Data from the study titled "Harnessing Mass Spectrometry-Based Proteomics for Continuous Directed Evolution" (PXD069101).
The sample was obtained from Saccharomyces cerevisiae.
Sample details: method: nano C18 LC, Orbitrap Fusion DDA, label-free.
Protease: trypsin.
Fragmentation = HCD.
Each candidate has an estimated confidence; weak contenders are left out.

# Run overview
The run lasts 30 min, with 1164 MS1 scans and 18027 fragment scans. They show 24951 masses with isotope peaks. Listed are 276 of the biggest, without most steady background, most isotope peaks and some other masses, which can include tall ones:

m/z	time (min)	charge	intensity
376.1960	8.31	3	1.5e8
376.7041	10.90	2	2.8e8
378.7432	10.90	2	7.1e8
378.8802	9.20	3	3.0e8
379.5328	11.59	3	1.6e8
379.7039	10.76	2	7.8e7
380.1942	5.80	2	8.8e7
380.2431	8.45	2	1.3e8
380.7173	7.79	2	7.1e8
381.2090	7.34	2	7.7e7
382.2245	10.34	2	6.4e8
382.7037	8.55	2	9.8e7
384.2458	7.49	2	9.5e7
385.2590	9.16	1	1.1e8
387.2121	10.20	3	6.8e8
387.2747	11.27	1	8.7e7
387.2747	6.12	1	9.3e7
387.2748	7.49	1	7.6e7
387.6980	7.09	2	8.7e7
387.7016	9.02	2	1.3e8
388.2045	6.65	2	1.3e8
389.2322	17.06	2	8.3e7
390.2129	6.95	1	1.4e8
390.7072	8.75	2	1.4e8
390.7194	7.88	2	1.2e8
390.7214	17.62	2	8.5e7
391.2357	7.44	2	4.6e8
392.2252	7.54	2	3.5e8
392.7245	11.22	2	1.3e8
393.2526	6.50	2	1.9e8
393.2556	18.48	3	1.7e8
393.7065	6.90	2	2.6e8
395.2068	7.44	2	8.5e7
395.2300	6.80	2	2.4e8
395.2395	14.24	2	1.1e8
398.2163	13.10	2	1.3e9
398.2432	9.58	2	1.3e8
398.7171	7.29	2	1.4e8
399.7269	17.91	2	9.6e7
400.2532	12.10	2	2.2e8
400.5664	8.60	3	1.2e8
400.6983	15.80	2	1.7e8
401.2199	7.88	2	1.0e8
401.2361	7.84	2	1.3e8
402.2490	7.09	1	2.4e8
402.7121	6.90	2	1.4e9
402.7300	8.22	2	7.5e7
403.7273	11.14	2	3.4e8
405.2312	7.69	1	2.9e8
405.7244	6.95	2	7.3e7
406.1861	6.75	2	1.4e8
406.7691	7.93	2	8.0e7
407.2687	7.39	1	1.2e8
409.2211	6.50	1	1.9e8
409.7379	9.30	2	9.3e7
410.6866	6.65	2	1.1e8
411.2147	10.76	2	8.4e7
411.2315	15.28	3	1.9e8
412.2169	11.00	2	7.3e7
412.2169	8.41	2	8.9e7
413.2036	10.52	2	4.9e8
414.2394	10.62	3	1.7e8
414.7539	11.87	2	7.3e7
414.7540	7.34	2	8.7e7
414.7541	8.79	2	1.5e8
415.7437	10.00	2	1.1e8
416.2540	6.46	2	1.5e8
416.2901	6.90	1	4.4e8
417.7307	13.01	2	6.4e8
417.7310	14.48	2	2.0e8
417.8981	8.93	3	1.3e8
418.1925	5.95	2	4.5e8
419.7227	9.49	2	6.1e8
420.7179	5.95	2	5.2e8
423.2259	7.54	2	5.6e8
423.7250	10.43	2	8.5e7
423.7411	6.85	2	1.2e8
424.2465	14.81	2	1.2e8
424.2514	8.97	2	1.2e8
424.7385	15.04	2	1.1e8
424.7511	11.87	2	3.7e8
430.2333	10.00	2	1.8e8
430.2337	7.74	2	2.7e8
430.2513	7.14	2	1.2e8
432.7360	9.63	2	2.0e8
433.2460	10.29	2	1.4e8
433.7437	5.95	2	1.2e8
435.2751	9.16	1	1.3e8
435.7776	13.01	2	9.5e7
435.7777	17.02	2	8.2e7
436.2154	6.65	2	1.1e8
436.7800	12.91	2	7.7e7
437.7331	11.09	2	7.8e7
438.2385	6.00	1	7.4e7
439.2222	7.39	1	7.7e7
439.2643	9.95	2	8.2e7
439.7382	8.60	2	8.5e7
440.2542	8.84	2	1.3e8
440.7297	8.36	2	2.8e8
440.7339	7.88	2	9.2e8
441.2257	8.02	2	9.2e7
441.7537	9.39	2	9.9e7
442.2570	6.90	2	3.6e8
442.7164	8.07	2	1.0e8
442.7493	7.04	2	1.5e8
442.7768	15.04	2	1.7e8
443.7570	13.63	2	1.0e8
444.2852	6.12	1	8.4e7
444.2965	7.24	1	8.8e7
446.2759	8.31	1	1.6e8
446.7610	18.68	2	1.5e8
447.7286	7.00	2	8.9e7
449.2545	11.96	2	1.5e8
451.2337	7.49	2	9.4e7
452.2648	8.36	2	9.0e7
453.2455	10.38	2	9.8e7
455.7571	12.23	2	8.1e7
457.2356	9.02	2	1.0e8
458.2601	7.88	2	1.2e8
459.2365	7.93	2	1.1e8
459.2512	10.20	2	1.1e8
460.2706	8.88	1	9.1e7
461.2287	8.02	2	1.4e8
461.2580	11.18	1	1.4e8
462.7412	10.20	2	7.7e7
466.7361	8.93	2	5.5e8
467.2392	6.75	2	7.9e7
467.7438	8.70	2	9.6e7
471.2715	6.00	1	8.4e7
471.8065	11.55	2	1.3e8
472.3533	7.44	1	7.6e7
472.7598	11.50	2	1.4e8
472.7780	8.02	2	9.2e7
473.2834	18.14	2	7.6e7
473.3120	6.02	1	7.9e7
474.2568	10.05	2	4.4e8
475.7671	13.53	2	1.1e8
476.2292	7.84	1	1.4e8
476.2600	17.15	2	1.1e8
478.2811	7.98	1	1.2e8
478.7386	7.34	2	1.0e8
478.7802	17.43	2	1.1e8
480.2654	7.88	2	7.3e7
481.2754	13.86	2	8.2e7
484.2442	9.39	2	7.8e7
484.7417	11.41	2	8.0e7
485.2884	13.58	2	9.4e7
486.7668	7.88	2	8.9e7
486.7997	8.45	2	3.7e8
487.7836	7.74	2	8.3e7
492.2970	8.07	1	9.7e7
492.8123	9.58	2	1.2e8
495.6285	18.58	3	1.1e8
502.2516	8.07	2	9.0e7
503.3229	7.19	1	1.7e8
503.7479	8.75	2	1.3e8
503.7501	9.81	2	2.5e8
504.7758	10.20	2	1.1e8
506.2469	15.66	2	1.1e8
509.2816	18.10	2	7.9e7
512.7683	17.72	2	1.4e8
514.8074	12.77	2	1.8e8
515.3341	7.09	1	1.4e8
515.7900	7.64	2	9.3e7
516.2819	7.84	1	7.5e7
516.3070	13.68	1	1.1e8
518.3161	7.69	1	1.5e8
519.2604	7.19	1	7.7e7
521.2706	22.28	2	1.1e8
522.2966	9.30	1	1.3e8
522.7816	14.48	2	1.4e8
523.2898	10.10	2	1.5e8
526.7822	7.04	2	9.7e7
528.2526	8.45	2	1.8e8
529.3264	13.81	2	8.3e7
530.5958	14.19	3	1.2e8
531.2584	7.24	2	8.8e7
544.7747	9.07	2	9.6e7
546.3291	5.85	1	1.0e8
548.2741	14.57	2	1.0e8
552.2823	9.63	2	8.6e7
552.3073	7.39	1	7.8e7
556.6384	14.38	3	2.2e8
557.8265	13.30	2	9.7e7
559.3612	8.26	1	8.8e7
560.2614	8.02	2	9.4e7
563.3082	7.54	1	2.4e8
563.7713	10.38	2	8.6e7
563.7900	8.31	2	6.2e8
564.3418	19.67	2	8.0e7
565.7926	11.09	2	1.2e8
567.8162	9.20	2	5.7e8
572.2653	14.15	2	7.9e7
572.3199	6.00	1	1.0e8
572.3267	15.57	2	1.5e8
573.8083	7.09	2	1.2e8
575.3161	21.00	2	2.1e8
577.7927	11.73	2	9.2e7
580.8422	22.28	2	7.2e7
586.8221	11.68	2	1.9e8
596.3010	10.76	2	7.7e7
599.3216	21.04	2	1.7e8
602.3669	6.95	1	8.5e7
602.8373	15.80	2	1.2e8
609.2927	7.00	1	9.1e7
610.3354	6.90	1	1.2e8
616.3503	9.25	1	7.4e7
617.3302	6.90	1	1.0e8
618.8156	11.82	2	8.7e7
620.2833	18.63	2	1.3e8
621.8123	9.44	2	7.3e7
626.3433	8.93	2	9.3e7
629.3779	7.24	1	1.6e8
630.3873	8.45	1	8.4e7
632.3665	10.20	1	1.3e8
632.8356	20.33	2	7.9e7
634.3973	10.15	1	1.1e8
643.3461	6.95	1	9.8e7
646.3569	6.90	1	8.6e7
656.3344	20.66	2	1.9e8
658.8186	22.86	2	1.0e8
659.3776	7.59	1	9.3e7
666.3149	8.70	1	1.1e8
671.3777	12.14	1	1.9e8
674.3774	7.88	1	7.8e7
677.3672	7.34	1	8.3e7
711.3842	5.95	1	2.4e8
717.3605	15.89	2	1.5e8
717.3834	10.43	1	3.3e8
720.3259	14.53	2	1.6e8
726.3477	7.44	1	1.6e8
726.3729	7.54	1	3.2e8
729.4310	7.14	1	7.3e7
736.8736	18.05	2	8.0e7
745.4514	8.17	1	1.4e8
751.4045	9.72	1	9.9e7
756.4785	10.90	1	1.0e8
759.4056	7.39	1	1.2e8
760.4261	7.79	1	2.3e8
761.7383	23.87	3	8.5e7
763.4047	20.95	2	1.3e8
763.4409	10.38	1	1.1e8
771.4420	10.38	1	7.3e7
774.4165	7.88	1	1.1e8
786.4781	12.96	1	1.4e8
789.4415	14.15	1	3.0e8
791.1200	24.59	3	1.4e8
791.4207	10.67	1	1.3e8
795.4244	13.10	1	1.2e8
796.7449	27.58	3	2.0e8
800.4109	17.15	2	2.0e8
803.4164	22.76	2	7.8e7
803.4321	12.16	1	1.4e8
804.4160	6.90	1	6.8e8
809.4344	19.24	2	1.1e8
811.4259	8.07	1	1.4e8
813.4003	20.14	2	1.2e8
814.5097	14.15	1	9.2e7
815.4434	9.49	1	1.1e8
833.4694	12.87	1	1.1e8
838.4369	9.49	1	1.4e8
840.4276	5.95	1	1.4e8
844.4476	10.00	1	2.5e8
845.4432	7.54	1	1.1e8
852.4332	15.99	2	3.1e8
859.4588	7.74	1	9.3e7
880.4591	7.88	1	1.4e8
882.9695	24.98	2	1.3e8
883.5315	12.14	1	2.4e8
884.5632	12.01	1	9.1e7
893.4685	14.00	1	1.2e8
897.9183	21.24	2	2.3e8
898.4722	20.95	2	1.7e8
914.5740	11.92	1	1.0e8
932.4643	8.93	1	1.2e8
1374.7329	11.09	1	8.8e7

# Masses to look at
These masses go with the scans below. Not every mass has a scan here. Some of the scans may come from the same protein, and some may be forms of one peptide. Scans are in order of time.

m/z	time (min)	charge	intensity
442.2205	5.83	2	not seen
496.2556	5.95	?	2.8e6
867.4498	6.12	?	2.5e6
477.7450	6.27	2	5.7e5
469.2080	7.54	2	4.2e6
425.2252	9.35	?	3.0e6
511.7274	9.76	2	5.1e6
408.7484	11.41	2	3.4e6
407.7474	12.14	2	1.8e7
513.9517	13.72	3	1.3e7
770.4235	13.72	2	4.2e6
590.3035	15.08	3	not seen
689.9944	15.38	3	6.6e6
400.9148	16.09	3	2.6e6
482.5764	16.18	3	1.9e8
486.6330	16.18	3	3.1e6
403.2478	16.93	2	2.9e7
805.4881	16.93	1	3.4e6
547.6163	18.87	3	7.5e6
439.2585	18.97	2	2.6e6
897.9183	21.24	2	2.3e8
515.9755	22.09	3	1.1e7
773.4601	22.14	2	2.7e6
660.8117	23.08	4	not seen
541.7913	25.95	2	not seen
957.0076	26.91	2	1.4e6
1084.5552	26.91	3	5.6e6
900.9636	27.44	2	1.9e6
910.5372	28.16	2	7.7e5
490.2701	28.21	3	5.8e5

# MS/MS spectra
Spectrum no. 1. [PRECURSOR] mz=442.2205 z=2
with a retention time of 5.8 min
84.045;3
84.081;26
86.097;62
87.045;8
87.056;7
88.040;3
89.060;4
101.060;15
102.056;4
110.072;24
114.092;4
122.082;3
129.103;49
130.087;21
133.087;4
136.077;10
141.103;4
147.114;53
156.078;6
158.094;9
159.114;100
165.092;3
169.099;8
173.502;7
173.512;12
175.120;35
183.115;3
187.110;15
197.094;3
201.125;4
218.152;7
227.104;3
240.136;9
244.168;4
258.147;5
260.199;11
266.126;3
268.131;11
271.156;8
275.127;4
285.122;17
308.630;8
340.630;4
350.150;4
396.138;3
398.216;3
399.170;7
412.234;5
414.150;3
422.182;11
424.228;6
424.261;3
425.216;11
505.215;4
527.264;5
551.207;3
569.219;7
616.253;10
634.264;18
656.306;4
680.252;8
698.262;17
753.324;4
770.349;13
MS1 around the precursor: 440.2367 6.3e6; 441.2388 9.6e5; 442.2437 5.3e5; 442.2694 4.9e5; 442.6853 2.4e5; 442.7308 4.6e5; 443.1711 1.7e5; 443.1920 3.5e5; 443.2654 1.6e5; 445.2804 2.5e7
Annotation: 147.114 is y1 +K, 412.234 is y3 +HQ, 527.264 is y4 +D, 656.306 is y5 +E, 770.349 is y6 +N, 129.103 is y1-H2O, 130.087 is y1-NH3, 258.147 is y2-NH3, 753.324 is y6-NH3, 84.045 is immonium E-H2O, 84.081 is immonium K-NH3, 86.097 is immonium L/I, 87.056 is immonium N, 88.040 is immonium D, 102.056 is immonium E, 110.072 is immonium H
Peptide matches:
1) INEDHQK (99%)
Source protein: Midasin (MDN1, Q12019)

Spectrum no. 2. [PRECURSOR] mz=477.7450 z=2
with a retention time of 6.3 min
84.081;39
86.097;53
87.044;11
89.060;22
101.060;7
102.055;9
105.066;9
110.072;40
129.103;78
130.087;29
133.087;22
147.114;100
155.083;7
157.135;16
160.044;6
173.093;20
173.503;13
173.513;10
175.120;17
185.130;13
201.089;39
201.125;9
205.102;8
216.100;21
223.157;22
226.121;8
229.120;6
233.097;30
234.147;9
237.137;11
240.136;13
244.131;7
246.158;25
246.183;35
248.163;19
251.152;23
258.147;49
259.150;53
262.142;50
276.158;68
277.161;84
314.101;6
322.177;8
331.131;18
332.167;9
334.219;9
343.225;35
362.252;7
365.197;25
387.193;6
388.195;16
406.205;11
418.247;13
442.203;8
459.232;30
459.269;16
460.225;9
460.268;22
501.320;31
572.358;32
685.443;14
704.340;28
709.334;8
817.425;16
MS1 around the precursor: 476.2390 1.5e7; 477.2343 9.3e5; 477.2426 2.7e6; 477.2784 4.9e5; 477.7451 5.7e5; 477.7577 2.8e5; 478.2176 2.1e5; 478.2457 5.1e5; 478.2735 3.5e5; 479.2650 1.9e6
Annotation: 175.120 is y1 +R, 246.158 is y2 +A, 704.340 is y6, 817.425 is y7 +L, 251.152 is b2 +HL, 709.334 is b6, 216.100 is y4-NH3²⁺, 223.157 is a2, 86.097 is immonium L/I, 110.072 is immonium H
Peptide matches:
1) HLQQSDAR (98%)
Source protein: eIF-2-alpha kinase activator GCN1 (GCN1, P33892)

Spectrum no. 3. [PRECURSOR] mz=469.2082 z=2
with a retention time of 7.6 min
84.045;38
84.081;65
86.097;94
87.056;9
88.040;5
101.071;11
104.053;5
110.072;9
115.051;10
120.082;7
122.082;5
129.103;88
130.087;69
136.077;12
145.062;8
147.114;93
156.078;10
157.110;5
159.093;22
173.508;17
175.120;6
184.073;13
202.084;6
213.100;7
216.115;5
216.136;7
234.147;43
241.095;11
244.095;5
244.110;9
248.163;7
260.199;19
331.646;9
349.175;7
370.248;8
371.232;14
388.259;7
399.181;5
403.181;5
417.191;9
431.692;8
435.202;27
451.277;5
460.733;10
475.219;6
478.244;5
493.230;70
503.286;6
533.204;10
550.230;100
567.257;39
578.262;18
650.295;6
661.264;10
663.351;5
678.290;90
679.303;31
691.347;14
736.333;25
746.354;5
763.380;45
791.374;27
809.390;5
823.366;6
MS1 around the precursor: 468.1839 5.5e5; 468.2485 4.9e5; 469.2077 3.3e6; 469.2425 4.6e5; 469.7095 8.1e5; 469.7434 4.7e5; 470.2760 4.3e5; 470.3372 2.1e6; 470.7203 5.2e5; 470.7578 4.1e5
Annotation: 147.114 is y1 +K, 234.147 is y2 +S, 349.175 is y3 +D, 493.230 is y5 +GS, 736.333 is y7 +GW, 823.366 is y8 +S, 115.051 is b2 +GG, 202.084 is b3 +S, 129.103 is y1-H2O, 130.087 is y1-NH3, 216.136 is y2-H2O, 475.219 is y5-H2O, 331.646 is y6-NH3²⁺, 403.181 is y8-H2O²⁺, 431.692 is y9-H2O²⁺, 184.073 is b3-H2O, 241.095 is b4-H2O, 87.056 is a2, 84.081 is immonium K-NH3, 88.040 is immonium D, 159.093 is immonium W
Peptide matches:
1) GGSGWGSDSK (99%)
Source protein: ATP-dependent RNA helicase DED1 (DED1, P06634)

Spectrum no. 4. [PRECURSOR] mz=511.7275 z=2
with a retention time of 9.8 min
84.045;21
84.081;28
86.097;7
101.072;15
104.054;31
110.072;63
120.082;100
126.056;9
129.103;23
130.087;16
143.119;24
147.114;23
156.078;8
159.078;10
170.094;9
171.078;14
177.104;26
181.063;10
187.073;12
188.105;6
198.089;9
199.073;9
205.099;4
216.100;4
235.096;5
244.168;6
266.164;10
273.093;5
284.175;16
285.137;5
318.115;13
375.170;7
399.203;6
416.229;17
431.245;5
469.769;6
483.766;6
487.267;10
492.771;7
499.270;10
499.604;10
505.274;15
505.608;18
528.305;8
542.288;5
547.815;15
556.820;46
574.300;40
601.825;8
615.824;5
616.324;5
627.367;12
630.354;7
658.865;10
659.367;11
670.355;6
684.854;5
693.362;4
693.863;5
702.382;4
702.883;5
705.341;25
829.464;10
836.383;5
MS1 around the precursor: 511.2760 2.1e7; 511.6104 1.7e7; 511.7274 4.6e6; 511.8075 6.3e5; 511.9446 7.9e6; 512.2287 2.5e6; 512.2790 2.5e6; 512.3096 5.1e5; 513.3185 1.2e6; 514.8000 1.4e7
Annotation: 416.229 is y4, 487.267 is y5 +A, 574.300 is y6 +S, 705.341 is y7 +M, 836.383 is y8 +M, 187.073 is b2 +DA, 318.115 is b3 +M, 399.203 is y4-NH3, 159.078 is a2, 104.054 is immonium M
Peptide matches:
1) DAMMSAPGSR (99%)
Source protein: ATP-dependent RNA helicase DED1 (DED1, P06634)

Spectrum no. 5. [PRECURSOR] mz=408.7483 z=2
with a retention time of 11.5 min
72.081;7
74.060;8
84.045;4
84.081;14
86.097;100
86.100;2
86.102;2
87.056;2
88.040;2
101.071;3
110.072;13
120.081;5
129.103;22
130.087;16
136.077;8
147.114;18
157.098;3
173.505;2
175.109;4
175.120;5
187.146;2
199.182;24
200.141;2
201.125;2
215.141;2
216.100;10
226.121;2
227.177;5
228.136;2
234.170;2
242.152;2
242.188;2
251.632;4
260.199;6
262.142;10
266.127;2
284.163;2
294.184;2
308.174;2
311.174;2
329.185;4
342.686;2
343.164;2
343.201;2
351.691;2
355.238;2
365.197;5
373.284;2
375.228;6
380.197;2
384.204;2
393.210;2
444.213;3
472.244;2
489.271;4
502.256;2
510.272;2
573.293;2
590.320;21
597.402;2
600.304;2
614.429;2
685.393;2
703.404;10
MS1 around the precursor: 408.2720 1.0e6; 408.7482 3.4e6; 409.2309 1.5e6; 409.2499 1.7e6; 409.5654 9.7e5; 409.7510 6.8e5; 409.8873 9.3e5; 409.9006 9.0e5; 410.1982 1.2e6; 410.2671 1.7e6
Annotation: 147.114 is y1 +K, 262.142 is y2 +D, 375.228 is y3 +L, 489.271 is y4 +N, 590.320 is y5 +T, 703.404 is y6 +L, 227.177 is b2 +LL, 129.103 is y1-H2O, 130.087 is y1-NH3, 472.244 is y4-NH3, 573.293 is y5-NH3, 685.393 is y6-H2O, 343.201 is y6-H2O²⁺, 199.182 is a2, 187.146 is internal LT-CO, 200.141 is internal NL-CO, 215.141 is internal LT, 216.100 is internal TN, 228.136 is internal NL, 311.174 is internal LTN-H2O, 329.185 is internal LTN, 343.164 is internal NLD, 444.213 is internal TNLD, 74.060 is immonium T, 84.081 is immonium K-NH3, 86.097 is immonium L/I, 87.056 is immonium N, 88.040 is immonium D
Peptide matches:
1) LLTNLDK (90%)

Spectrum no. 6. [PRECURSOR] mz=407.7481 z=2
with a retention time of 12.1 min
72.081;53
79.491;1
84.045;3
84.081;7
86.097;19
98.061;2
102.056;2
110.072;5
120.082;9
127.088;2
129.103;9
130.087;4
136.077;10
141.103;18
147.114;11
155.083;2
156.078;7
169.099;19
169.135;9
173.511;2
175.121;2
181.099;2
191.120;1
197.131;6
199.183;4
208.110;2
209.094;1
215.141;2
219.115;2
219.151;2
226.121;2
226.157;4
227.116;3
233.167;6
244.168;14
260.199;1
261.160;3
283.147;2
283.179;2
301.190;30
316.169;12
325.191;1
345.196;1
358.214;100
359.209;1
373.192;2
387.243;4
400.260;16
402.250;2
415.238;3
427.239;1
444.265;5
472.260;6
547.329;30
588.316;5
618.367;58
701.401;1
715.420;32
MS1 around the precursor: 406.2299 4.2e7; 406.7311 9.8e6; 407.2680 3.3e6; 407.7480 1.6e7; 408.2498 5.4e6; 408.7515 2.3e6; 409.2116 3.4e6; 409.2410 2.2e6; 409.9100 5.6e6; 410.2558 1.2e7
Annotation: 147.114 is y1 +K, 244.168 is y2 +P, 301.190 is y3 +G, 400.260 is y4 +V, 547.329 is y5 +F, 618.367 is y6 +A, 715.420 is y7 +P, 358.214 is y7²⁺, 197.131 is b2 +VP, 415.238 is b4 +AF, 129.103 is y1-H2O, 130.087 is y1-NH3, 226.157 is y2-H2O, 283.179 is y3-H2O, 169.135 is a2, 387.243 is a4, 127.088 is internal GP-CO, 141.103 is internal PA-CO, 155.083 is internal GP, 169.099 is internal PA, 191.120 is internal AF-CO, 219.115 is internal AF, 316.169 is internal PAF, 472.260 is internal PAFVG, 72.081 is immonium V, 84.081 is immonium K-NH3, 120.082 is immonium F
Peptide matches:
1) VPAFVGPK (99%)
Source protein: Elongation factor 1-gamma 1 (CAM1, P29547)

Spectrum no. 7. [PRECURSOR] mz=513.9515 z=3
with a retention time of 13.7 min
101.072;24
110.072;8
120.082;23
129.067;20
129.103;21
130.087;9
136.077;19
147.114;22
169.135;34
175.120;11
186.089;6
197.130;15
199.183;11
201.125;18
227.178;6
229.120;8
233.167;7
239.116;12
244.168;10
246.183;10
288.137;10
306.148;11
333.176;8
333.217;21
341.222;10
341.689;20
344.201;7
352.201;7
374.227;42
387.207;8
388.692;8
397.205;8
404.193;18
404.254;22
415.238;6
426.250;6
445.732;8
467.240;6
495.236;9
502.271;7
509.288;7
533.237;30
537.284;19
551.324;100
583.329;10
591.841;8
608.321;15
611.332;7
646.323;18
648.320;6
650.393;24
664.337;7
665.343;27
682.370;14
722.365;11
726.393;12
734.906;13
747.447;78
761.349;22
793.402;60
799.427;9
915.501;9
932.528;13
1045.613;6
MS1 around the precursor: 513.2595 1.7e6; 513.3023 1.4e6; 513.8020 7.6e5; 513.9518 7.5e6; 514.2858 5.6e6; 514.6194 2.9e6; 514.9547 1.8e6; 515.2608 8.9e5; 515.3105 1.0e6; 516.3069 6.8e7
Annotation: 147.114 is y1 +K, 246.183 is y2 +V, 333.217 is y3 +S, 404.254 is y4 +A, 551.324 is y5 +F, 650.393 is y6 +V, 747.447 is y7 +P, 374.227 is y7²⁺, 932.528 is y9 +GQ, 1045.613 is y10 +L, 591.841 is y11²⁺ +H, 734.906 is y14²⁺ +GQT, 129.067 is b2 +AG, 495.236 is b5 +QTH, 608.321 is b6 +L, 665.343 is b7 +G, 333.176 is b7²⁺, 793.402 is b8 +Q, 397.205 is b8²⁺, 445.732 is b9²⁺ +P, 129.103 is y1-H2O, 130.087 is y1-NH3, 915.501 is y9-NH3, 583.329 is y11-NH3²⁺, 726.393 is y14-NH3²⁺, 239.116 is b3-H2O, 648.320 is b7-NH3, 388.692 is b8-NH3²⁺, 101.072 is a2, 467.240 is a5, 169.135 is internal PV-CO, 186.089 is internal GQ, 197.130 is internal PV, 288.137 is internal FAS-H2O, 306.148 is internal FAS, 344.201 is internal PVF, 352.201 is internal THL, 415.238 is internal PVFA, 502.271 is internal PVFAS, 110.072 is immonium H, 120.082 is immonium F
Peptide matches:
1) AGQTHLGQPVFASVK (99%)
Source protein: Succinate--CoA ligase [ADP-forming] subunit alpha, mitochondrial (LSC1, P53598)

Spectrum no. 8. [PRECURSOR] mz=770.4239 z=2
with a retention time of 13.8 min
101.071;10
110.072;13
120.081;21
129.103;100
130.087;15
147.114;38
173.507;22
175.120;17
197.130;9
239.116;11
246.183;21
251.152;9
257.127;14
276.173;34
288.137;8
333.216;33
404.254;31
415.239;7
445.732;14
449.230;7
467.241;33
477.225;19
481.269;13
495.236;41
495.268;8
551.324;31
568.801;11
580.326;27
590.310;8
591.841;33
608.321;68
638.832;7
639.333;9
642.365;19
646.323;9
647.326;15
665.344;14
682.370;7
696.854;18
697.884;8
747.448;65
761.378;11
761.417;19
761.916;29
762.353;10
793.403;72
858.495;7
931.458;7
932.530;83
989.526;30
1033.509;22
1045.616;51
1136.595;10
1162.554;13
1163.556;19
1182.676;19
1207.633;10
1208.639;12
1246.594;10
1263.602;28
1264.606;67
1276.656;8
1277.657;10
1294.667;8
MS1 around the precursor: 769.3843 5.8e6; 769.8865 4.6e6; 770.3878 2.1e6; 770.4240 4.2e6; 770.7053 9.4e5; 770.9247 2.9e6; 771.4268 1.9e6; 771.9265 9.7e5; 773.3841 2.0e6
The same neutral mass as scan 7, at another charge and at about the same time. Recurring here: that scan's y2, y3, y4, y5, y7, y9, y10 and y11²⁺.
Annotation: 147.114 is y1 +K, 246.183 is y2 +V, 333.216 is y3 +S, 404.254 is y4 +A, 551.324 is y5 +F, 747.448 is y7 +PV, 932.530 is y9 +GQ, 1045.616 is y10 +L, 1182.676 is y11 +H, 591.841 is y11²⁺, 642.365 is y12²⁺ +T, 257.127 is b3 +AGQ, 495.236 is b5 +TH, 608.321 is b6 +L, 665.344 is b7 +G, 793.403 is b8 +Q, 445.732 is b9²⁺ +P, 989.526 is b10 +V, 495.268 is b10²⁺, 1136.595 is b11 +F, 568.801 is b11²⁺, 1207.633 is b12 +A, 1294.667 is b13 +S, 129.103 is y1-H2O, 130.087 is y1-NH3, 697.884 is y13-NH3²⁺, 239.116 is b3-H2O, 477.225 is b5-H2O, 590.310 is b6-H2O, 647.326 is b7-H2O, 1276.656 is b13-H2O, 638.832 is b13-H2O²⁺, 101.071 is a2, 467.241 is a5, 580.326 is a6, 761.417 is precursor-H2O²⁺, 761.916 is precursor-NH3²⁺, 197.130 is internal PV, 251.152 is internal HL, 415.239 is internal PVFA, 110.072 is immonium H, 120.081 is immonium F, 639.333 is b13-H2O²⁺ isotope, 1208.639 is b12 isotope, 1277.657 is b13-H2O isotope
Peptide matches:
1) AGQTHLGQPVFASVK (99%)
Source protein: Succinate--CoA ligase [ADP-forming] subunit alpha, mitochondrial (LSC1, P53598)

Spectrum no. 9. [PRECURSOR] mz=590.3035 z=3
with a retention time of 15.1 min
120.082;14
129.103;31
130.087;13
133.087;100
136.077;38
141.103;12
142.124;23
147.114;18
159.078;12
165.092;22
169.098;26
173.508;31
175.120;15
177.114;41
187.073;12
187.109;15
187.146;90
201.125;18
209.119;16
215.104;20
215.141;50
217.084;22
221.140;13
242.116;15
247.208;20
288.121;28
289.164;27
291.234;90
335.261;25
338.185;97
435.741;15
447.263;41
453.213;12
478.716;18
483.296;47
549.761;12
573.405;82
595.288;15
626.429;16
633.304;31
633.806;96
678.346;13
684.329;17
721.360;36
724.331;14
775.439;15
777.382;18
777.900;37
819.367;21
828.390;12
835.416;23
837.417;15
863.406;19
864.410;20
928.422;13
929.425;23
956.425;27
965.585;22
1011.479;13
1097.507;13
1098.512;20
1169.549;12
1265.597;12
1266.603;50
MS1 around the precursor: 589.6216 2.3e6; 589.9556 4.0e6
Annotation: 175.120 is y1 +R, 289.164 is y2 +N, 819.367 is y7, 956.425 is y8 +H, 478.716 is y8²⁺, 721.360 is y13²⁺, 777.900 is y14²⁺ +L, 835.416 is y15²⁺ +D, 215.104 is b2 +VD, 187.109 is a2
Peptide matches:
1) VDLSTALIHGDDKDNR (90%)
Source protein: Uncharacterized trans-sulfuration enzyme YHR112C (YHR112C, P38716)
Likely also present: ITDATPASFSSHVDYR, charge 3, m/z 589.62; its peaks: 215.141 is b2, 338.185 is y2, 453.213 is y3, 863.406 is y7, 1097.507 is y9, 1265.597 is y11

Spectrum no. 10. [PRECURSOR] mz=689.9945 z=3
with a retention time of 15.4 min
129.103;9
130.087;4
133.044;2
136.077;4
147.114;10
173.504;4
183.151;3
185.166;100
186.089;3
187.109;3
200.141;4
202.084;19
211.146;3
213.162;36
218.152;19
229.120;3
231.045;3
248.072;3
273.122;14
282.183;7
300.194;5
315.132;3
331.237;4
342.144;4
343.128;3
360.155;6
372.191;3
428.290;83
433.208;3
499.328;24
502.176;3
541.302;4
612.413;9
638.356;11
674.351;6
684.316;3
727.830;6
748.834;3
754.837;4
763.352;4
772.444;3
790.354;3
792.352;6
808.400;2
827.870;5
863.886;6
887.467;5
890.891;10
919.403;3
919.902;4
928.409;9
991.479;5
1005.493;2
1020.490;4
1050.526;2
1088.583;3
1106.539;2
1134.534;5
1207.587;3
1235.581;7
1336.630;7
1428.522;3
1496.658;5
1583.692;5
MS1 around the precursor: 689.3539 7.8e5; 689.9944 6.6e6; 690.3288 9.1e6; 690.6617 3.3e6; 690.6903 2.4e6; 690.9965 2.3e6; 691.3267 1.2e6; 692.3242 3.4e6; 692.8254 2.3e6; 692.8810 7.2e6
Annotation: none made
Peptide matches: unknown

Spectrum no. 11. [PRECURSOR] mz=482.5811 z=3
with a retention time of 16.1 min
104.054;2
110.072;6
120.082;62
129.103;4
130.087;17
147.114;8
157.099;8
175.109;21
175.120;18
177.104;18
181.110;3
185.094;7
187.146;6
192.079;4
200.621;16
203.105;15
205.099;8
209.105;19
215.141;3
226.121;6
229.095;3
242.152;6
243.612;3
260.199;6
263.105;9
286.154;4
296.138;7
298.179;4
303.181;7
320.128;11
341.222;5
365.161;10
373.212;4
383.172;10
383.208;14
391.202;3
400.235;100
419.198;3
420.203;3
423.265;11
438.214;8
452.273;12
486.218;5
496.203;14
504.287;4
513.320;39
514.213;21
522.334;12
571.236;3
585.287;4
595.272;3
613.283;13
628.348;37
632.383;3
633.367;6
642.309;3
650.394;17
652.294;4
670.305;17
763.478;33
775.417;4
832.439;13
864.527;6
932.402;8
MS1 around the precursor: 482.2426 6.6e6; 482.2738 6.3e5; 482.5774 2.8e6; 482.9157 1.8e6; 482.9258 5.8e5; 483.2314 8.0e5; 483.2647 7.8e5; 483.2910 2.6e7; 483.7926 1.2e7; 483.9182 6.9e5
Annotation: 147.114 is y1 +K, 373.212 is y3 +PE, 229.095 is b2 +NN, 129.103 is y1-H2O, 130.087 is y1-NH3, 110.072 is immonium H, 120.082 is immonium F
Peptide matches:
1) NNIFATQFHPEK (45%)
2) anything else (55%)
Source protein: Imidazole glycerol phosphate synthase hisHF (HIS7, P33734), if the peptide is right

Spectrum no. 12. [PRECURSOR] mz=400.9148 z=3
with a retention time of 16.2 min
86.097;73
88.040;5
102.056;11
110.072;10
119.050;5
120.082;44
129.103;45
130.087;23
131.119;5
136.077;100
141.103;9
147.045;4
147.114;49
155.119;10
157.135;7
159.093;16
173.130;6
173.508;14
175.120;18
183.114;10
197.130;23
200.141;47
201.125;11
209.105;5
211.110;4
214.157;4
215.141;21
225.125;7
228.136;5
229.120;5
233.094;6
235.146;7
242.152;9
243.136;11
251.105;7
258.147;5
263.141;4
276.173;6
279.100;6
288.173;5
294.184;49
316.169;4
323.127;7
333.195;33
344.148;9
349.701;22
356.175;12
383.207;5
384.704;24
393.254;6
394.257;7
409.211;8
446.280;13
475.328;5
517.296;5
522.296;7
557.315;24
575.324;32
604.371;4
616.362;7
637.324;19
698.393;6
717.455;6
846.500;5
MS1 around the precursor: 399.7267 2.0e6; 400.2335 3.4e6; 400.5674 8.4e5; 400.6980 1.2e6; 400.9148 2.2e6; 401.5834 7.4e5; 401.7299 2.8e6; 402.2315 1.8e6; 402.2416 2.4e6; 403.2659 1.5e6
Annotation: 147.114 is y1 +K, 475.328 is y4 +SLK, 604.371 is y5 +E, 717.455 is y6 +L, 846.500 is y7 +E, 242.152 is b2 +IQ, 129.103 is y1-H2O, 130.087 is y1-NH3, 225.125 is b2-NH3, 214.157 is a2, 86.097 is immonium L/I, 102.056 is immonium E
Peptide matches:
1) IQIELESLKK (99%)
Source protein: Heat shock protein 78, mitochondrial (HSP78, P33416)

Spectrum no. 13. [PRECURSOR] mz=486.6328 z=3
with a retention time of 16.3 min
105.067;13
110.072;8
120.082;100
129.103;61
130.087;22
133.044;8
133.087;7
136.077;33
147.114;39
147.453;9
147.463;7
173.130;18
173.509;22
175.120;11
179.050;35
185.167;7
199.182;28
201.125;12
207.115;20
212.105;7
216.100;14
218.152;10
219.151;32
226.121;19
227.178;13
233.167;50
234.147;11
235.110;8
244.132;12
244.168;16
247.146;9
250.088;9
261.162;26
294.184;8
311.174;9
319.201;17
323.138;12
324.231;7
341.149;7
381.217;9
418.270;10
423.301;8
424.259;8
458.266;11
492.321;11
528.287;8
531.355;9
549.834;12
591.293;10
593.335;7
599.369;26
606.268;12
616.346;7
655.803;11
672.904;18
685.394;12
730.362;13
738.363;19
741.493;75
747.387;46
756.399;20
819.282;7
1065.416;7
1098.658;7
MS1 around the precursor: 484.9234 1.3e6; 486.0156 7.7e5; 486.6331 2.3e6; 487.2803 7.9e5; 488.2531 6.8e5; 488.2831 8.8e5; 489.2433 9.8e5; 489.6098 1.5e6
Annotation: 147.114 is y1 +K, 218.152 is y2 +A, 319.201 is y3 +T, 418.270 is y4 +V, 531.355 is y5 +I, 741.493 is y7 +PI, 492.321 is y9²⁺ +NK, 1098.658 is y10 +D, 549.834 is y10²⁺, 599.369 is y11²⁺ +V, 672.904 is y12²⁺ +F, 261.162 is b2 +IF, 129.103 is y1-H2O, 130.087 is y1-NH3, 201.125 is y2-NH3, 233.167 is a2, 324.231 is internal PII, 423.301 is internal PIIV, 120.082 is immonium F
Peptide matches:
1) IFVDNKPIIVTAK (99%)
Source protein: Uncharacterized protein YOL098C (YOL098C, Q12496)

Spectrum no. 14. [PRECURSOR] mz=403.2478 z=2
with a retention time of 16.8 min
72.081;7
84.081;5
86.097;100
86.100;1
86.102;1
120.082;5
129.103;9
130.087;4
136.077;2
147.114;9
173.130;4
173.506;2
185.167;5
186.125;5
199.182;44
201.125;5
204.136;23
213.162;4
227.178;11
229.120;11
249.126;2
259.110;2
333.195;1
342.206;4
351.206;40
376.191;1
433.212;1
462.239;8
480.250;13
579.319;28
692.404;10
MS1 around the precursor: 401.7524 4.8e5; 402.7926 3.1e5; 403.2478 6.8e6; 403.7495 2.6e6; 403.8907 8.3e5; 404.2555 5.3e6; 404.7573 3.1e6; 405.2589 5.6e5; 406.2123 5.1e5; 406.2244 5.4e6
Annotation: 147.114 is y1 +K, 204.136 is y2 +G, 351.206 is y3 +F, 480.250 is y4 +E, 579.319 is y5 +V, 692.404 is y6 +L, 227.178 is b2 +LL, 129.103 is y1-H2O, 130.087 is y1-NH3, 186.125 is y2-H2O, 333.195 is y3-H2O, 462.239 is y4-H2O, 199.182 is a2, 185.167 is internal LV-CO, 201.125 is internal VE-CO, 213.162 is internal LV, 229.120 is internal VE, 342.206 is internal LVE, 376.191 is internal VEF, 433.212 is internal VEFG, 72.081 is immonium V, 84.081 is immonium K-NH3, 86.097 is immonium L/I, 120.082 is immonium F
Peptide matches:
1) LLVEFGK (99%)
Source protein: Transaldolase (TAL1, P15019)

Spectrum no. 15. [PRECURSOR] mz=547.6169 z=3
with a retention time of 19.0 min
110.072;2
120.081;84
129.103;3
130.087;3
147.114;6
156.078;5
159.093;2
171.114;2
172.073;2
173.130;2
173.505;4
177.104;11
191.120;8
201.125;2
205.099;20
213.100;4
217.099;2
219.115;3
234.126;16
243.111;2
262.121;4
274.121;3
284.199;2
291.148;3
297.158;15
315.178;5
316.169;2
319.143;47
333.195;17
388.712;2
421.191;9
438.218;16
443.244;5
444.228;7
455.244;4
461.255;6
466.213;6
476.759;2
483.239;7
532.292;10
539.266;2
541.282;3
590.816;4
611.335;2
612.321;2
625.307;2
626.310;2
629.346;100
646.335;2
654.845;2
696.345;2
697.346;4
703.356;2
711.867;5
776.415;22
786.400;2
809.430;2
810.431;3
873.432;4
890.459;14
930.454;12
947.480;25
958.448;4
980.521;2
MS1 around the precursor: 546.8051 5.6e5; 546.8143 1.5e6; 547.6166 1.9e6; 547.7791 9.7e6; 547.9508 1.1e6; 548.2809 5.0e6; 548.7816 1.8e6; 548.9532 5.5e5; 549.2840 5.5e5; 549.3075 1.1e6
Annotation: 156.078 is y1 +H, 213.100 is y2 +G, 476.759 is y8²⁺, 541.282 is y9²⁺ +E, 590.816 is y10²⁺ +V, 654.845 is y11²⁺ +Q, 711.867 is y12²⁺ +N, 219.115 is b2 +AF, 646.335 is y11-NH3²⁺, 703.356 is y12-NH3²⁺, 191.120 is a2, 110.072 is immonium H, 120.081 is immonium F
Peptide matches:
1) AFNQVEIRPEMLGH (90%)
Source protein: Small ribosomal subunit protein uS19 (RPS15, Q01855)

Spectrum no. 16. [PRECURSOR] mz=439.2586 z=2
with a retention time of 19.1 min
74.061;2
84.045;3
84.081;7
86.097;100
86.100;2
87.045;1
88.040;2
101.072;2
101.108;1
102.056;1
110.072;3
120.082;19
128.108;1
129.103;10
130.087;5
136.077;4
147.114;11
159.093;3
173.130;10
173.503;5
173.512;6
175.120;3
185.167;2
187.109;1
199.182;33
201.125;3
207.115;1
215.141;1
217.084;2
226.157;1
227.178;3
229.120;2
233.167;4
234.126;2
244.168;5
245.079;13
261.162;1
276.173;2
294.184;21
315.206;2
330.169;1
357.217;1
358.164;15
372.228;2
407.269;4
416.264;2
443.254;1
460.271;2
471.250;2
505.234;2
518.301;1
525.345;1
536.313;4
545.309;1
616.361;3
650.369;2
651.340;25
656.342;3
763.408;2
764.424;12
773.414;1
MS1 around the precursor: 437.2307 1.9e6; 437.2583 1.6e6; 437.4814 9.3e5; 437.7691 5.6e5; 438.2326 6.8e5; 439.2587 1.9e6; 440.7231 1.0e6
Annotation: 147.114 is y1 +K, 294.184 is y2 +F, 407.269 is y3 +I, 536.313 is y4 +E, 651.340 is y5 +D, 764.424 is y6 +I, 227.178 is b2 +LI, 471.250 is b4 +DE, 129.103 is y1-H2O, 130.087 is y1-NH3, 276.173 is y2-H2O, 518.301 is y4-H2O, 199.182 is a2, 443.254 is a4, 201.125 is internal ID-CO, 217.084 is internal DE-CO, 229.120 is internal ID, 233.167 is internal IF-CO, 245.079 is internal DE, 261.162 is internal IF, 358.164 is internal IDE, 505.234 is internal DEIF, 84.045 is immonium E-H2O, 84.081 is immonium K-NH3, 86.097 is immonium L/I, 88.040 is immonium D, 101.108 is immonium K, 102.056 is immonium E, 120.082 is immonium F
Peptide matches:
1) LIDEIFK (99%)
Source protein: eIF-2-alpha kinase activator GCN1 (GCN1, P33892)

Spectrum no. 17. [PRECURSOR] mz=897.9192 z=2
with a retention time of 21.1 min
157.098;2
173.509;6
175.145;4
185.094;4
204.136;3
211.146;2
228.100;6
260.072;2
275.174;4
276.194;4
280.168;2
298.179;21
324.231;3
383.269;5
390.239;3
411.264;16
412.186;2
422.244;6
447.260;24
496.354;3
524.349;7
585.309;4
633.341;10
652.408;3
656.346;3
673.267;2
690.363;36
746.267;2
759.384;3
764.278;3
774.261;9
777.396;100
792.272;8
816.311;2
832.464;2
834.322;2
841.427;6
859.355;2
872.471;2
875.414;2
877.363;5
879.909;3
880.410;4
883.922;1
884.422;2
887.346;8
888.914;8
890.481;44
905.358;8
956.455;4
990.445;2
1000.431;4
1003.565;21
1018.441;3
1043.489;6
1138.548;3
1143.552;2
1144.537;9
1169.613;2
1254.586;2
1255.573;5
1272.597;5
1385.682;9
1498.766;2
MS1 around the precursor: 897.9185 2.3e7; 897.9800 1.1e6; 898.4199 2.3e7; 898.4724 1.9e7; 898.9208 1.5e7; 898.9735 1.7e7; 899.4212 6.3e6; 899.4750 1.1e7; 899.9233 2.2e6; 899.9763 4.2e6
Annotation: none made
Peptide matches: unassigned

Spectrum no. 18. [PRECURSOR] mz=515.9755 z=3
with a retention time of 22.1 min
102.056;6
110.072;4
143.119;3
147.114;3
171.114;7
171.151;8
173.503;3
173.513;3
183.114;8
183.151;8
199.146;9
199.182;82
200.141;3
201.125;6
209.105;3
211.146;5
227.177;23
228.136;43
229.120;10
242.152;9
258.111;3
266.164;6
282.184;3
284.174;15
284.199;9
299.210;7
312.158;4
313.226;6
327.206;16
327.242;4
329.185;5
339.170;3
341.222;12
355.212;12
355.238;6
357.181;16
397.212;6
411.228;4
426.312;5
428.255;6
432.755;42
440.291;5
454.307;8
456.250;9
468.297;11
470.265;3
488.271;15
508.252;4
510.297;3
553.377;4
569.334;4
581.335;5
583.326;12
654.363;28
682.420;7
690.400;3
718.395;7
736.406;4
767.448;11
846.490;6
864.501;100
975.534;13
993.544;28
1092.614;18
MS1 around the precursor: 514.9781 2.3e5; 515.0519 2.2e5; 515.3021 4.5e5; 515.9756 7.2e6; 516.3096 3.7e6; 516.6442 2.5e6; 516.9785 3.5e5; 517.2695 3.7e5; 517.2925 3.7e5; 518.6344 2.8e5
Annotation: 147.114 is y1 +K, 284.174 is y2 +H, 355.212 is y3 +A, 468.297 is y4 +I, 583.326 is y5 +D, 654.363 is y6 +A, 767.448 is y7 +L, 864.501 is y8 +P, 432.755 is y8²⁺, 993.544 is y9 +E, 1092.614 is y10 +V, 227.177 is b2 +LL, 284.199 is b3 +G, 355.238 is b4 +A, 454.307 is b5 +V, 553.377 is b6 +V, 682.420 is b7 +E, 266.164 is y2-H2O, 846.490 is y8-H2O, 975.534 is y9-H2O, 488.271 is y9-H2O²⁺, 199.182 is a2, 327.242 is a4, 426.312 is a5, 510.297 is precursor-NH3³⁺, 143.119 is internal LG-CO, 171.114 is internal LG, 171.151 is internal VV-CO, 183.151 is internal PL-CO, 199.146 is internal VV, 201.125 is internal VE-CO, 209.105 is internal AH, 211.146 is internal PL, 228.136 is internal GAV, 229.120 is internal VE, 242.152 is internal LGA, 282.184 is internal PLA, 327.206 is internal GAVV, 341.222 is internal LGAV, 397.212 is internal PLAD, 411.228 is internal EPLA, 581.335 is internal PLADIA, 102.056 is immonium E, 110.072 is immonium H
Peptide matches:
1) LLGAVVEPLADIAHK (99%)
Source protein: Acetyl-CoA carboxylase (ACC1, Q00955)

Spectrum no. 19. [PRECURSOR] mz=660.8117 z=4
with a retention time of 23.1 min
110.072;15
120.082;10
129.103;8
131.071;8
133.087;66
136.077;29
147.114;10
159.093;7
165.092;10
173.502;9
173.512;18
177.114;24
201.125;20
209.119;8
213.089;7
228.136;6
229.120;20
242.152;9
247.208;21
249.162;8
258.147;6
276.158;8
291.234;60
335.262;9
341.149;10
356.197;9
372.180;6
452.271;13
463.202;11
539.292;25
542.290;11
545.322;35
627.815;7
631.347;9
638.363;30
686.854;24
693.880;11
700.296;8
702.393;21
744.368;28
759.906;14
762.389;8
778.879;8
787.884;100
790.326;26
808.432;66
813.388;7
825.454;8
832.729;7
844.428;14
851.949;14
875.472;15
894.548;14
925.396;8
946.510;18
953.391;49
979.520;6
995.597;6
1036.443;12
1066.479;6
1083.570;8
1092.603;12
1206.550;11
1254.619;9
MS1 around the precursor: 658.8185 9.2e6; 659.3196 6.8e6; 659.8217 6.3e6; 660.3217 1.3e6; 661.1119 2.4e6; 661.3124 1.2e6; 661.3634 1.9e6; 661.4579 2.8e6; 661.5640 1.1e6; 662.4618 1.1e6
Annotation: 147.114 is y1 +K, 276.158 is y2 +E, 631.347 is y5 +NLQ, 762.389 is y6 +M, 875.472 is y7 +L, 946.510 is y8 +A, 1083.570 is y9 +H, 542.290 is y9²⁺, 686.854 is y12²⁺ +STT, 744.368 is y13²⁺ +D, 787.884 is y14²⁺ +S, 844.428 is y15²⁺ +I, 832.729 is y21³⁺, 790.326 is b7, 953.391 is b8 +Y, 1066.479 is b9 +I, 129.103 is y1-H2O, 258.147 is y2-H2O, 778.879 is y14-H2O²⁺, 925.396 is a8, 356.197 is internal NLQ, 110.072 is immonium H, 120.082 is immonium F, 136.077 is immonium Y
Peptide matches:
1) GSTMHFEYISDSTTHALMNLQEK (99%)
Source protein: 6,7-dimethyl-8-ribityllumazine synthase (RIB4, P50861)

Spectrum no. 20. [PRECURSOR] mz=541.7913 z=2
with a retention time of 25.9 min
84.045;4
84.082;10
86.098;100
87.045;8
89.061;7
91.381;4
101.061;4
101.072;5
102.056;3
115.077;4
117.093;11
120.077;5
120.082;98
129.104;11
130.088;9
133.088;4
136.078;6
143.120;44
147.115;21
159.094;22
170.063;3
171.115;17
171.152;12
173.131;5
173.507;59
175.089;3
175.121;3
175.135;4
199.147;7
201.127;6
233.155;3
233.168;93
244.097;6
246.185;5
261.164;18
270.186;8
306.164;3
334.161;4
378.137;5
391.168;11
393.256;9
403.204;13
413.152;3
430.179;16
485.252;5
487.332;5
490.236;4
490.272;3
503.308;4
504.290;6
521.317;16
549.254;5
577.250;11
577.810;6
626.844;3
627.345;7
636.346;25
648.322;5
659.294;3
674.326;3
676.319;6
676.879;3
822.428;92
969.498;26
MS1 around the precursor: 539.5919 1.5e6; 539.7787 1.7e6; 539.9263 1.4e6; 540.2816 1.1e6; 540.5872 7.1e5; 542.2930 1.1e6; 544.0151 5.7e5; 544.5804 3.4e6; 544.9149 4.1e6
Annotation: 147.115 is y1 +K, 246.185 is y2 +V, 393.256 is y3 +F, 521.317 is y4 +Q, 636.346 is y5 +D, 822.428 is y6 +W, 969.498 is y7 +F, 485.252 is y7²⁺, 261.164 is b2 +LF, 129.104 is y1-H2O, 130.088 is y1-NH3, 503.308 is y4-H2O, 504.290 is y4-NH3, 403.204 is y6-NH3²⁺, 233.168 is a2, 244.097 is internal DQ, 306.164 is internal FW-CO, 334.161 is internal FW, 391.168 is internal DQF, 430.179 is internal WDQ, 490.236 is internal DQFV, 577.250 is internal FWDQ, 84.045 is immonium Q-NH3, 84.082 is immonium K-NH3, 86.098 is immonium L/I, 101.072 is immonium Q, 120.082 is immonium F, 159.094 is immonium W
Peptide matches:
1) LFWDQFVK (99%)
Source protein: Oxalate--CoA ligase (PCS60, P38137)

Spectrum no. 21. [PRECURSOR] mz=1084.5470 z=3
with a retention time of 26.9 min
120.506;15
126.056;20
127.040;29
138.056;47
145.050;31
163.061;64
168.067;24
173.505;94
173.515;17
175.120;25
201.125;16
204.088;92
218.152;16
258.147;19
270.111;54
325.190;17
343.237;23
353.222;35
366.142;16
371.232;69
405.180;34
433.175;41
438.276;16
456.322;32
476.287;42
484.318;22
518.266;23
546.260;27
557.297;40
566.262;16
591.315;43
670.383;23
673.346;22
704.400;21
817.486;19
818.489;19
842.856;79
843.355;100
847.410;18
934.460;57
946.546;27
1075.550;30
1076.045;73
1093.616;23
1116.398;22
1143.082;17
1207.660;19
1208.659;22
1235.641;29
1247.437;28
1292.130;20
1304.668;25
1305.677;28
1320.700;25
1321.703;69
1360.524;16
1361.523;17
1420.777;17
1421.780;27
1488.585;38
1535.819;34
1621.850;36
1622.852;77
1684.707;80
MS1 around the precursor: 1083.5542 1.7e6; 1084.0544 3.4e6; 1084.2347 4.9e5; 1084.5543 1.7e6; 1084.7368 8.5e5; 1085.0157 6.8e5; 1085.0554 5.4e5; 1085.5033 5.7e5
Annotation: 934.460 is y8, 201.125 is b2 +TV, 557.297 is b5 +ENL, 670.383 is b6 +I, 1235.641 is b12
Peptide matches:
1) TVENLIPADPANPNSAETLIQEPGQVWHPN (60%)
2) anything else (40%)
Source protein: Acetyl-CoA carboxylase (ACC1, Q00955), if the peptide is right

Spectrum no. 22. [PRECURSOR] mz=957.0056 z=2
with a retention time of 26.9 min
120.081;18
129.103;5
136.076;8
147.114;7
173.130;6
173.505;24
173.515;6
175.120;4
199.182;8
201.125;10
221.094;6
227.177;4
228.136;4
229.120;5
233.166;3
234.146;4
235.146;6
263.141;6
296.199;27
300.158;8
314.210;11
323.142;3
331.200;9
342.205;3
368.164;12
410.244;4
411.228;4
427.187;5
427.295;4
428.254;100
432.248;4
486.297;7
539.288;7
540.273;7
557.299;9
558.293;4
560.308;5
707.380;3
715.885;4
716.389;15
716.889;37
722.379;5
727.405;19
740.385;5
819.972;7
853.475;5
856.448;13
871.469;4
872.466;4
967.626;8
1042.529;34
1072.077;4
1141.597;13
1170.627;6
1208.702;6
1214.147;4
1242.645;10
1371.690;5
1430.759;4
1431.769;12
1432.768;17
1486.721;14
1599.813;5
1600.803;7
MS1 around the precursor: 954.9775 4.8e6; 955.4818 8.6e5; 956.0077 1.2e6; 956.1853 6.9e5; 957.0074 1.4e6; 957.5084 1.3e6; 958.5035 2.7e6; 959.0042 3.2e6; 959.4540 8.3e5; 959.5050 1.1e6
Annotation: 147.114 is y1 +K, 234.146 is y2 +S, 331.200 is y3 +P, 428.254 is y4 +P, 557.299 is y5 +E, 727.405 is y7 +GI, 856.448 is y8 +E, 1042.529 is y9 +W, 1141.597 is y10 +V, 1242.645 is y11 +T, 1371.690 is y12 +E, 1486.721 is y13 +D, 1599.813 is y14 +I, 201.125 is b2 +LS, 314.210 is b3 +I, 427.295 is b4 +I, 129.103 is y1-H2O, 410.244 is y4-H2O, 411.228 is y4-NH3, 539.288 is y5-H2O, 540.273 is y5-NH3, 296.199 is b3-H2O, 853.475 is b8-H2O, 173.130 is a2, 199.182 is internal II-CO, 227.177 is internal II, 229.120 is internal ID, 300.158 is internal EGI, 342.205 is internal IID, 1600.803 is y14 isotope
Peptide matches:
1) LSIIDETVWEGIEPPSK (99%)
Source protein: Eukaryotic translation initiation factor 2 subunit alpha (SUI2, P20459)

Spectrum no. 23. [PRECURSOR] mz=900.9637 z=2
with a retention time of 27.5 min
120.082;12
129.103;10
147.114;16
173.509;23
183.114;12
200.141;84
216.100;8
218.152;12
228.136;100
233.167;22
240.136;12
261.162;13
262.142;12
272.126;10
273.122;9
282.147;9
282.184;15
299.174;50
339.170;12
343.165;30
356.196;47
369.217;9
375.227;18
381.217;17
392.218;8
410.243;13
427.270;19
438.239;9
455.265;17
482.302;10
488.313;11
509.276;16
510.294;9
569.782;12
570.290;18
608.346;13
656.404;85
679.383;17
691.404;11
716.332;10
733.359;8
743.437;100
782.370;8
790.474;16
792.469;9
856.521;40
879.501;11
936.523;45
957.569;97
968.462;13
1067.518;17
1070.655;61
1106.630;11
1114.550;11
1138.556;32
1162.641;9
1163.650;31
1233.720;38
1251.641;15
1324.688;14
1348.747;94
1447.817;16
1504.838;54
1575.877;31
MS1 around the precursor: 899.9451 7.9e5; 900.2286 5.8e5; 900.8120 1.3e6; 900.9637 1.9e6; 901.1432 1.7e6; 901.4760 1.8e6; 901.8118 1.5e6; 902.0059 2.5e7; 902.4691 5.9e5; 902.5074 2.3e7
Annotation: 147.114 is y1 +K, 1114.550 is y9, 1324.688 is y11 +PI, 261.162 is b2 +FL, 129.103 is y1-H2O, 233.167 is a2, 120.082 is immonium F
Peptide matches:
1) FLTDPIDEYAFTQLK (40%)
2) anything else (60%)
Source protein: ATP-dependent molecular chaperone HSC82 (HSC82, P15108) (or a close relative), if the peptide is right

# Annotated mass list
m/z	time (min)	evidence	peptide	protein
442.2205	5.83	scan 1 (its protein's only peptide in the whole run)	INEDHQK	MDN1 (rests on one peptide)
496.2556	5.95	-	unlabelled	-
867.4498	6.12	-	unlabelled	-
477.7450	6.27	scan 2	HLQQSDAR	GCN1
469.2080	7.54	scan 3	GGSGWGSDSK	DED1
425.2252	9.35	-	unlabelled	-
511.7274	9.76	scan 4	DAMMSAPGSR	DED1
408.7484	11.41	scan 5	LLTNLDK	-
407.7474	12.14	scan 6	VPAFVGPK	CAM1
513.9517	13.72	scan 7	AGQTHLGQPVFASVK	LSC1
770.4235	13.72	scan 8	AGQTHLGQPVFASVK	LSC1
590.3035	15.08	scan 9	VDLSTALIHGDDKDNR	YHR112C
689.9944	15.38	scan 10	unlabelled	-
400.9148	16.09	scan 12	IQIELESLKK	HSP78
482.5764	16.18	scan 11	NNIFATQFHPEK (only a guess)	HIS7, if the peptide is right
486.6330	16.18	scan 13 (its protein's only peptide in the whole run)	IFVDNKPIIVTAK	YOL098C (rests on one peptide)
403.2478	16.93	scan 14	LLVEFGK	TAL1
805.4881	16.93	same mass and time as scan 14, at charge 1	LLVEFGK	TAL1
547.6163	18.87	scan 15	AFNQVEIRPEMLGH	RPS15
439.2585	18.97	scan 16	LIDEIFK	GCN1
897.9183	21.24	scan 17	unlabelled	-
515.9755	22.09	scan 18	LLGAVVEPLADIAHK	ACC1
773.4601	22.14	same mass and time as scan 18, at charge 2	LLGAVVEPLADIAHK	ACC1
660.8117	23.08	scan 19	GSTMHFEYISDSTTHALMNLQEK	RIB4
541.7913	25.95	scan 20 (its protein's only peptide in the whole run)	LFWDQFVK	PCS60 (rests on one peptide)
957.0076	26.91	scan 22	LSIIDETVWEGIEPPSK	SUI2
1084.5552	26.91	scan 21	TVENLIPADPANPNSAETLIQEPGQVWHPN (uncertain)	ACC1, if the peptide is right
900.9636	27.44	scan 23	FLTDPIDEYAFTQLK (only a guess)	HSC82 (or a close relative), if the peptide is right
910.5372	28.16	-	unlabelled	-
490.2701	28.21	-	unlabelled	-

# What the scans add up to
- Scans 2 and 16: 2 peptides of eIF-2-alpha kinase activator GCN1 (GCN1, P33892). These scans cover residues 377-383 and 1278-1285 of its 2672 residues.
- Scans 3 and 4: 2 peptides of ATP-dependent RNA helicase DED1 (DED1, P06634). These scans cover residues 531-540 and 579-588 of its 604 residues.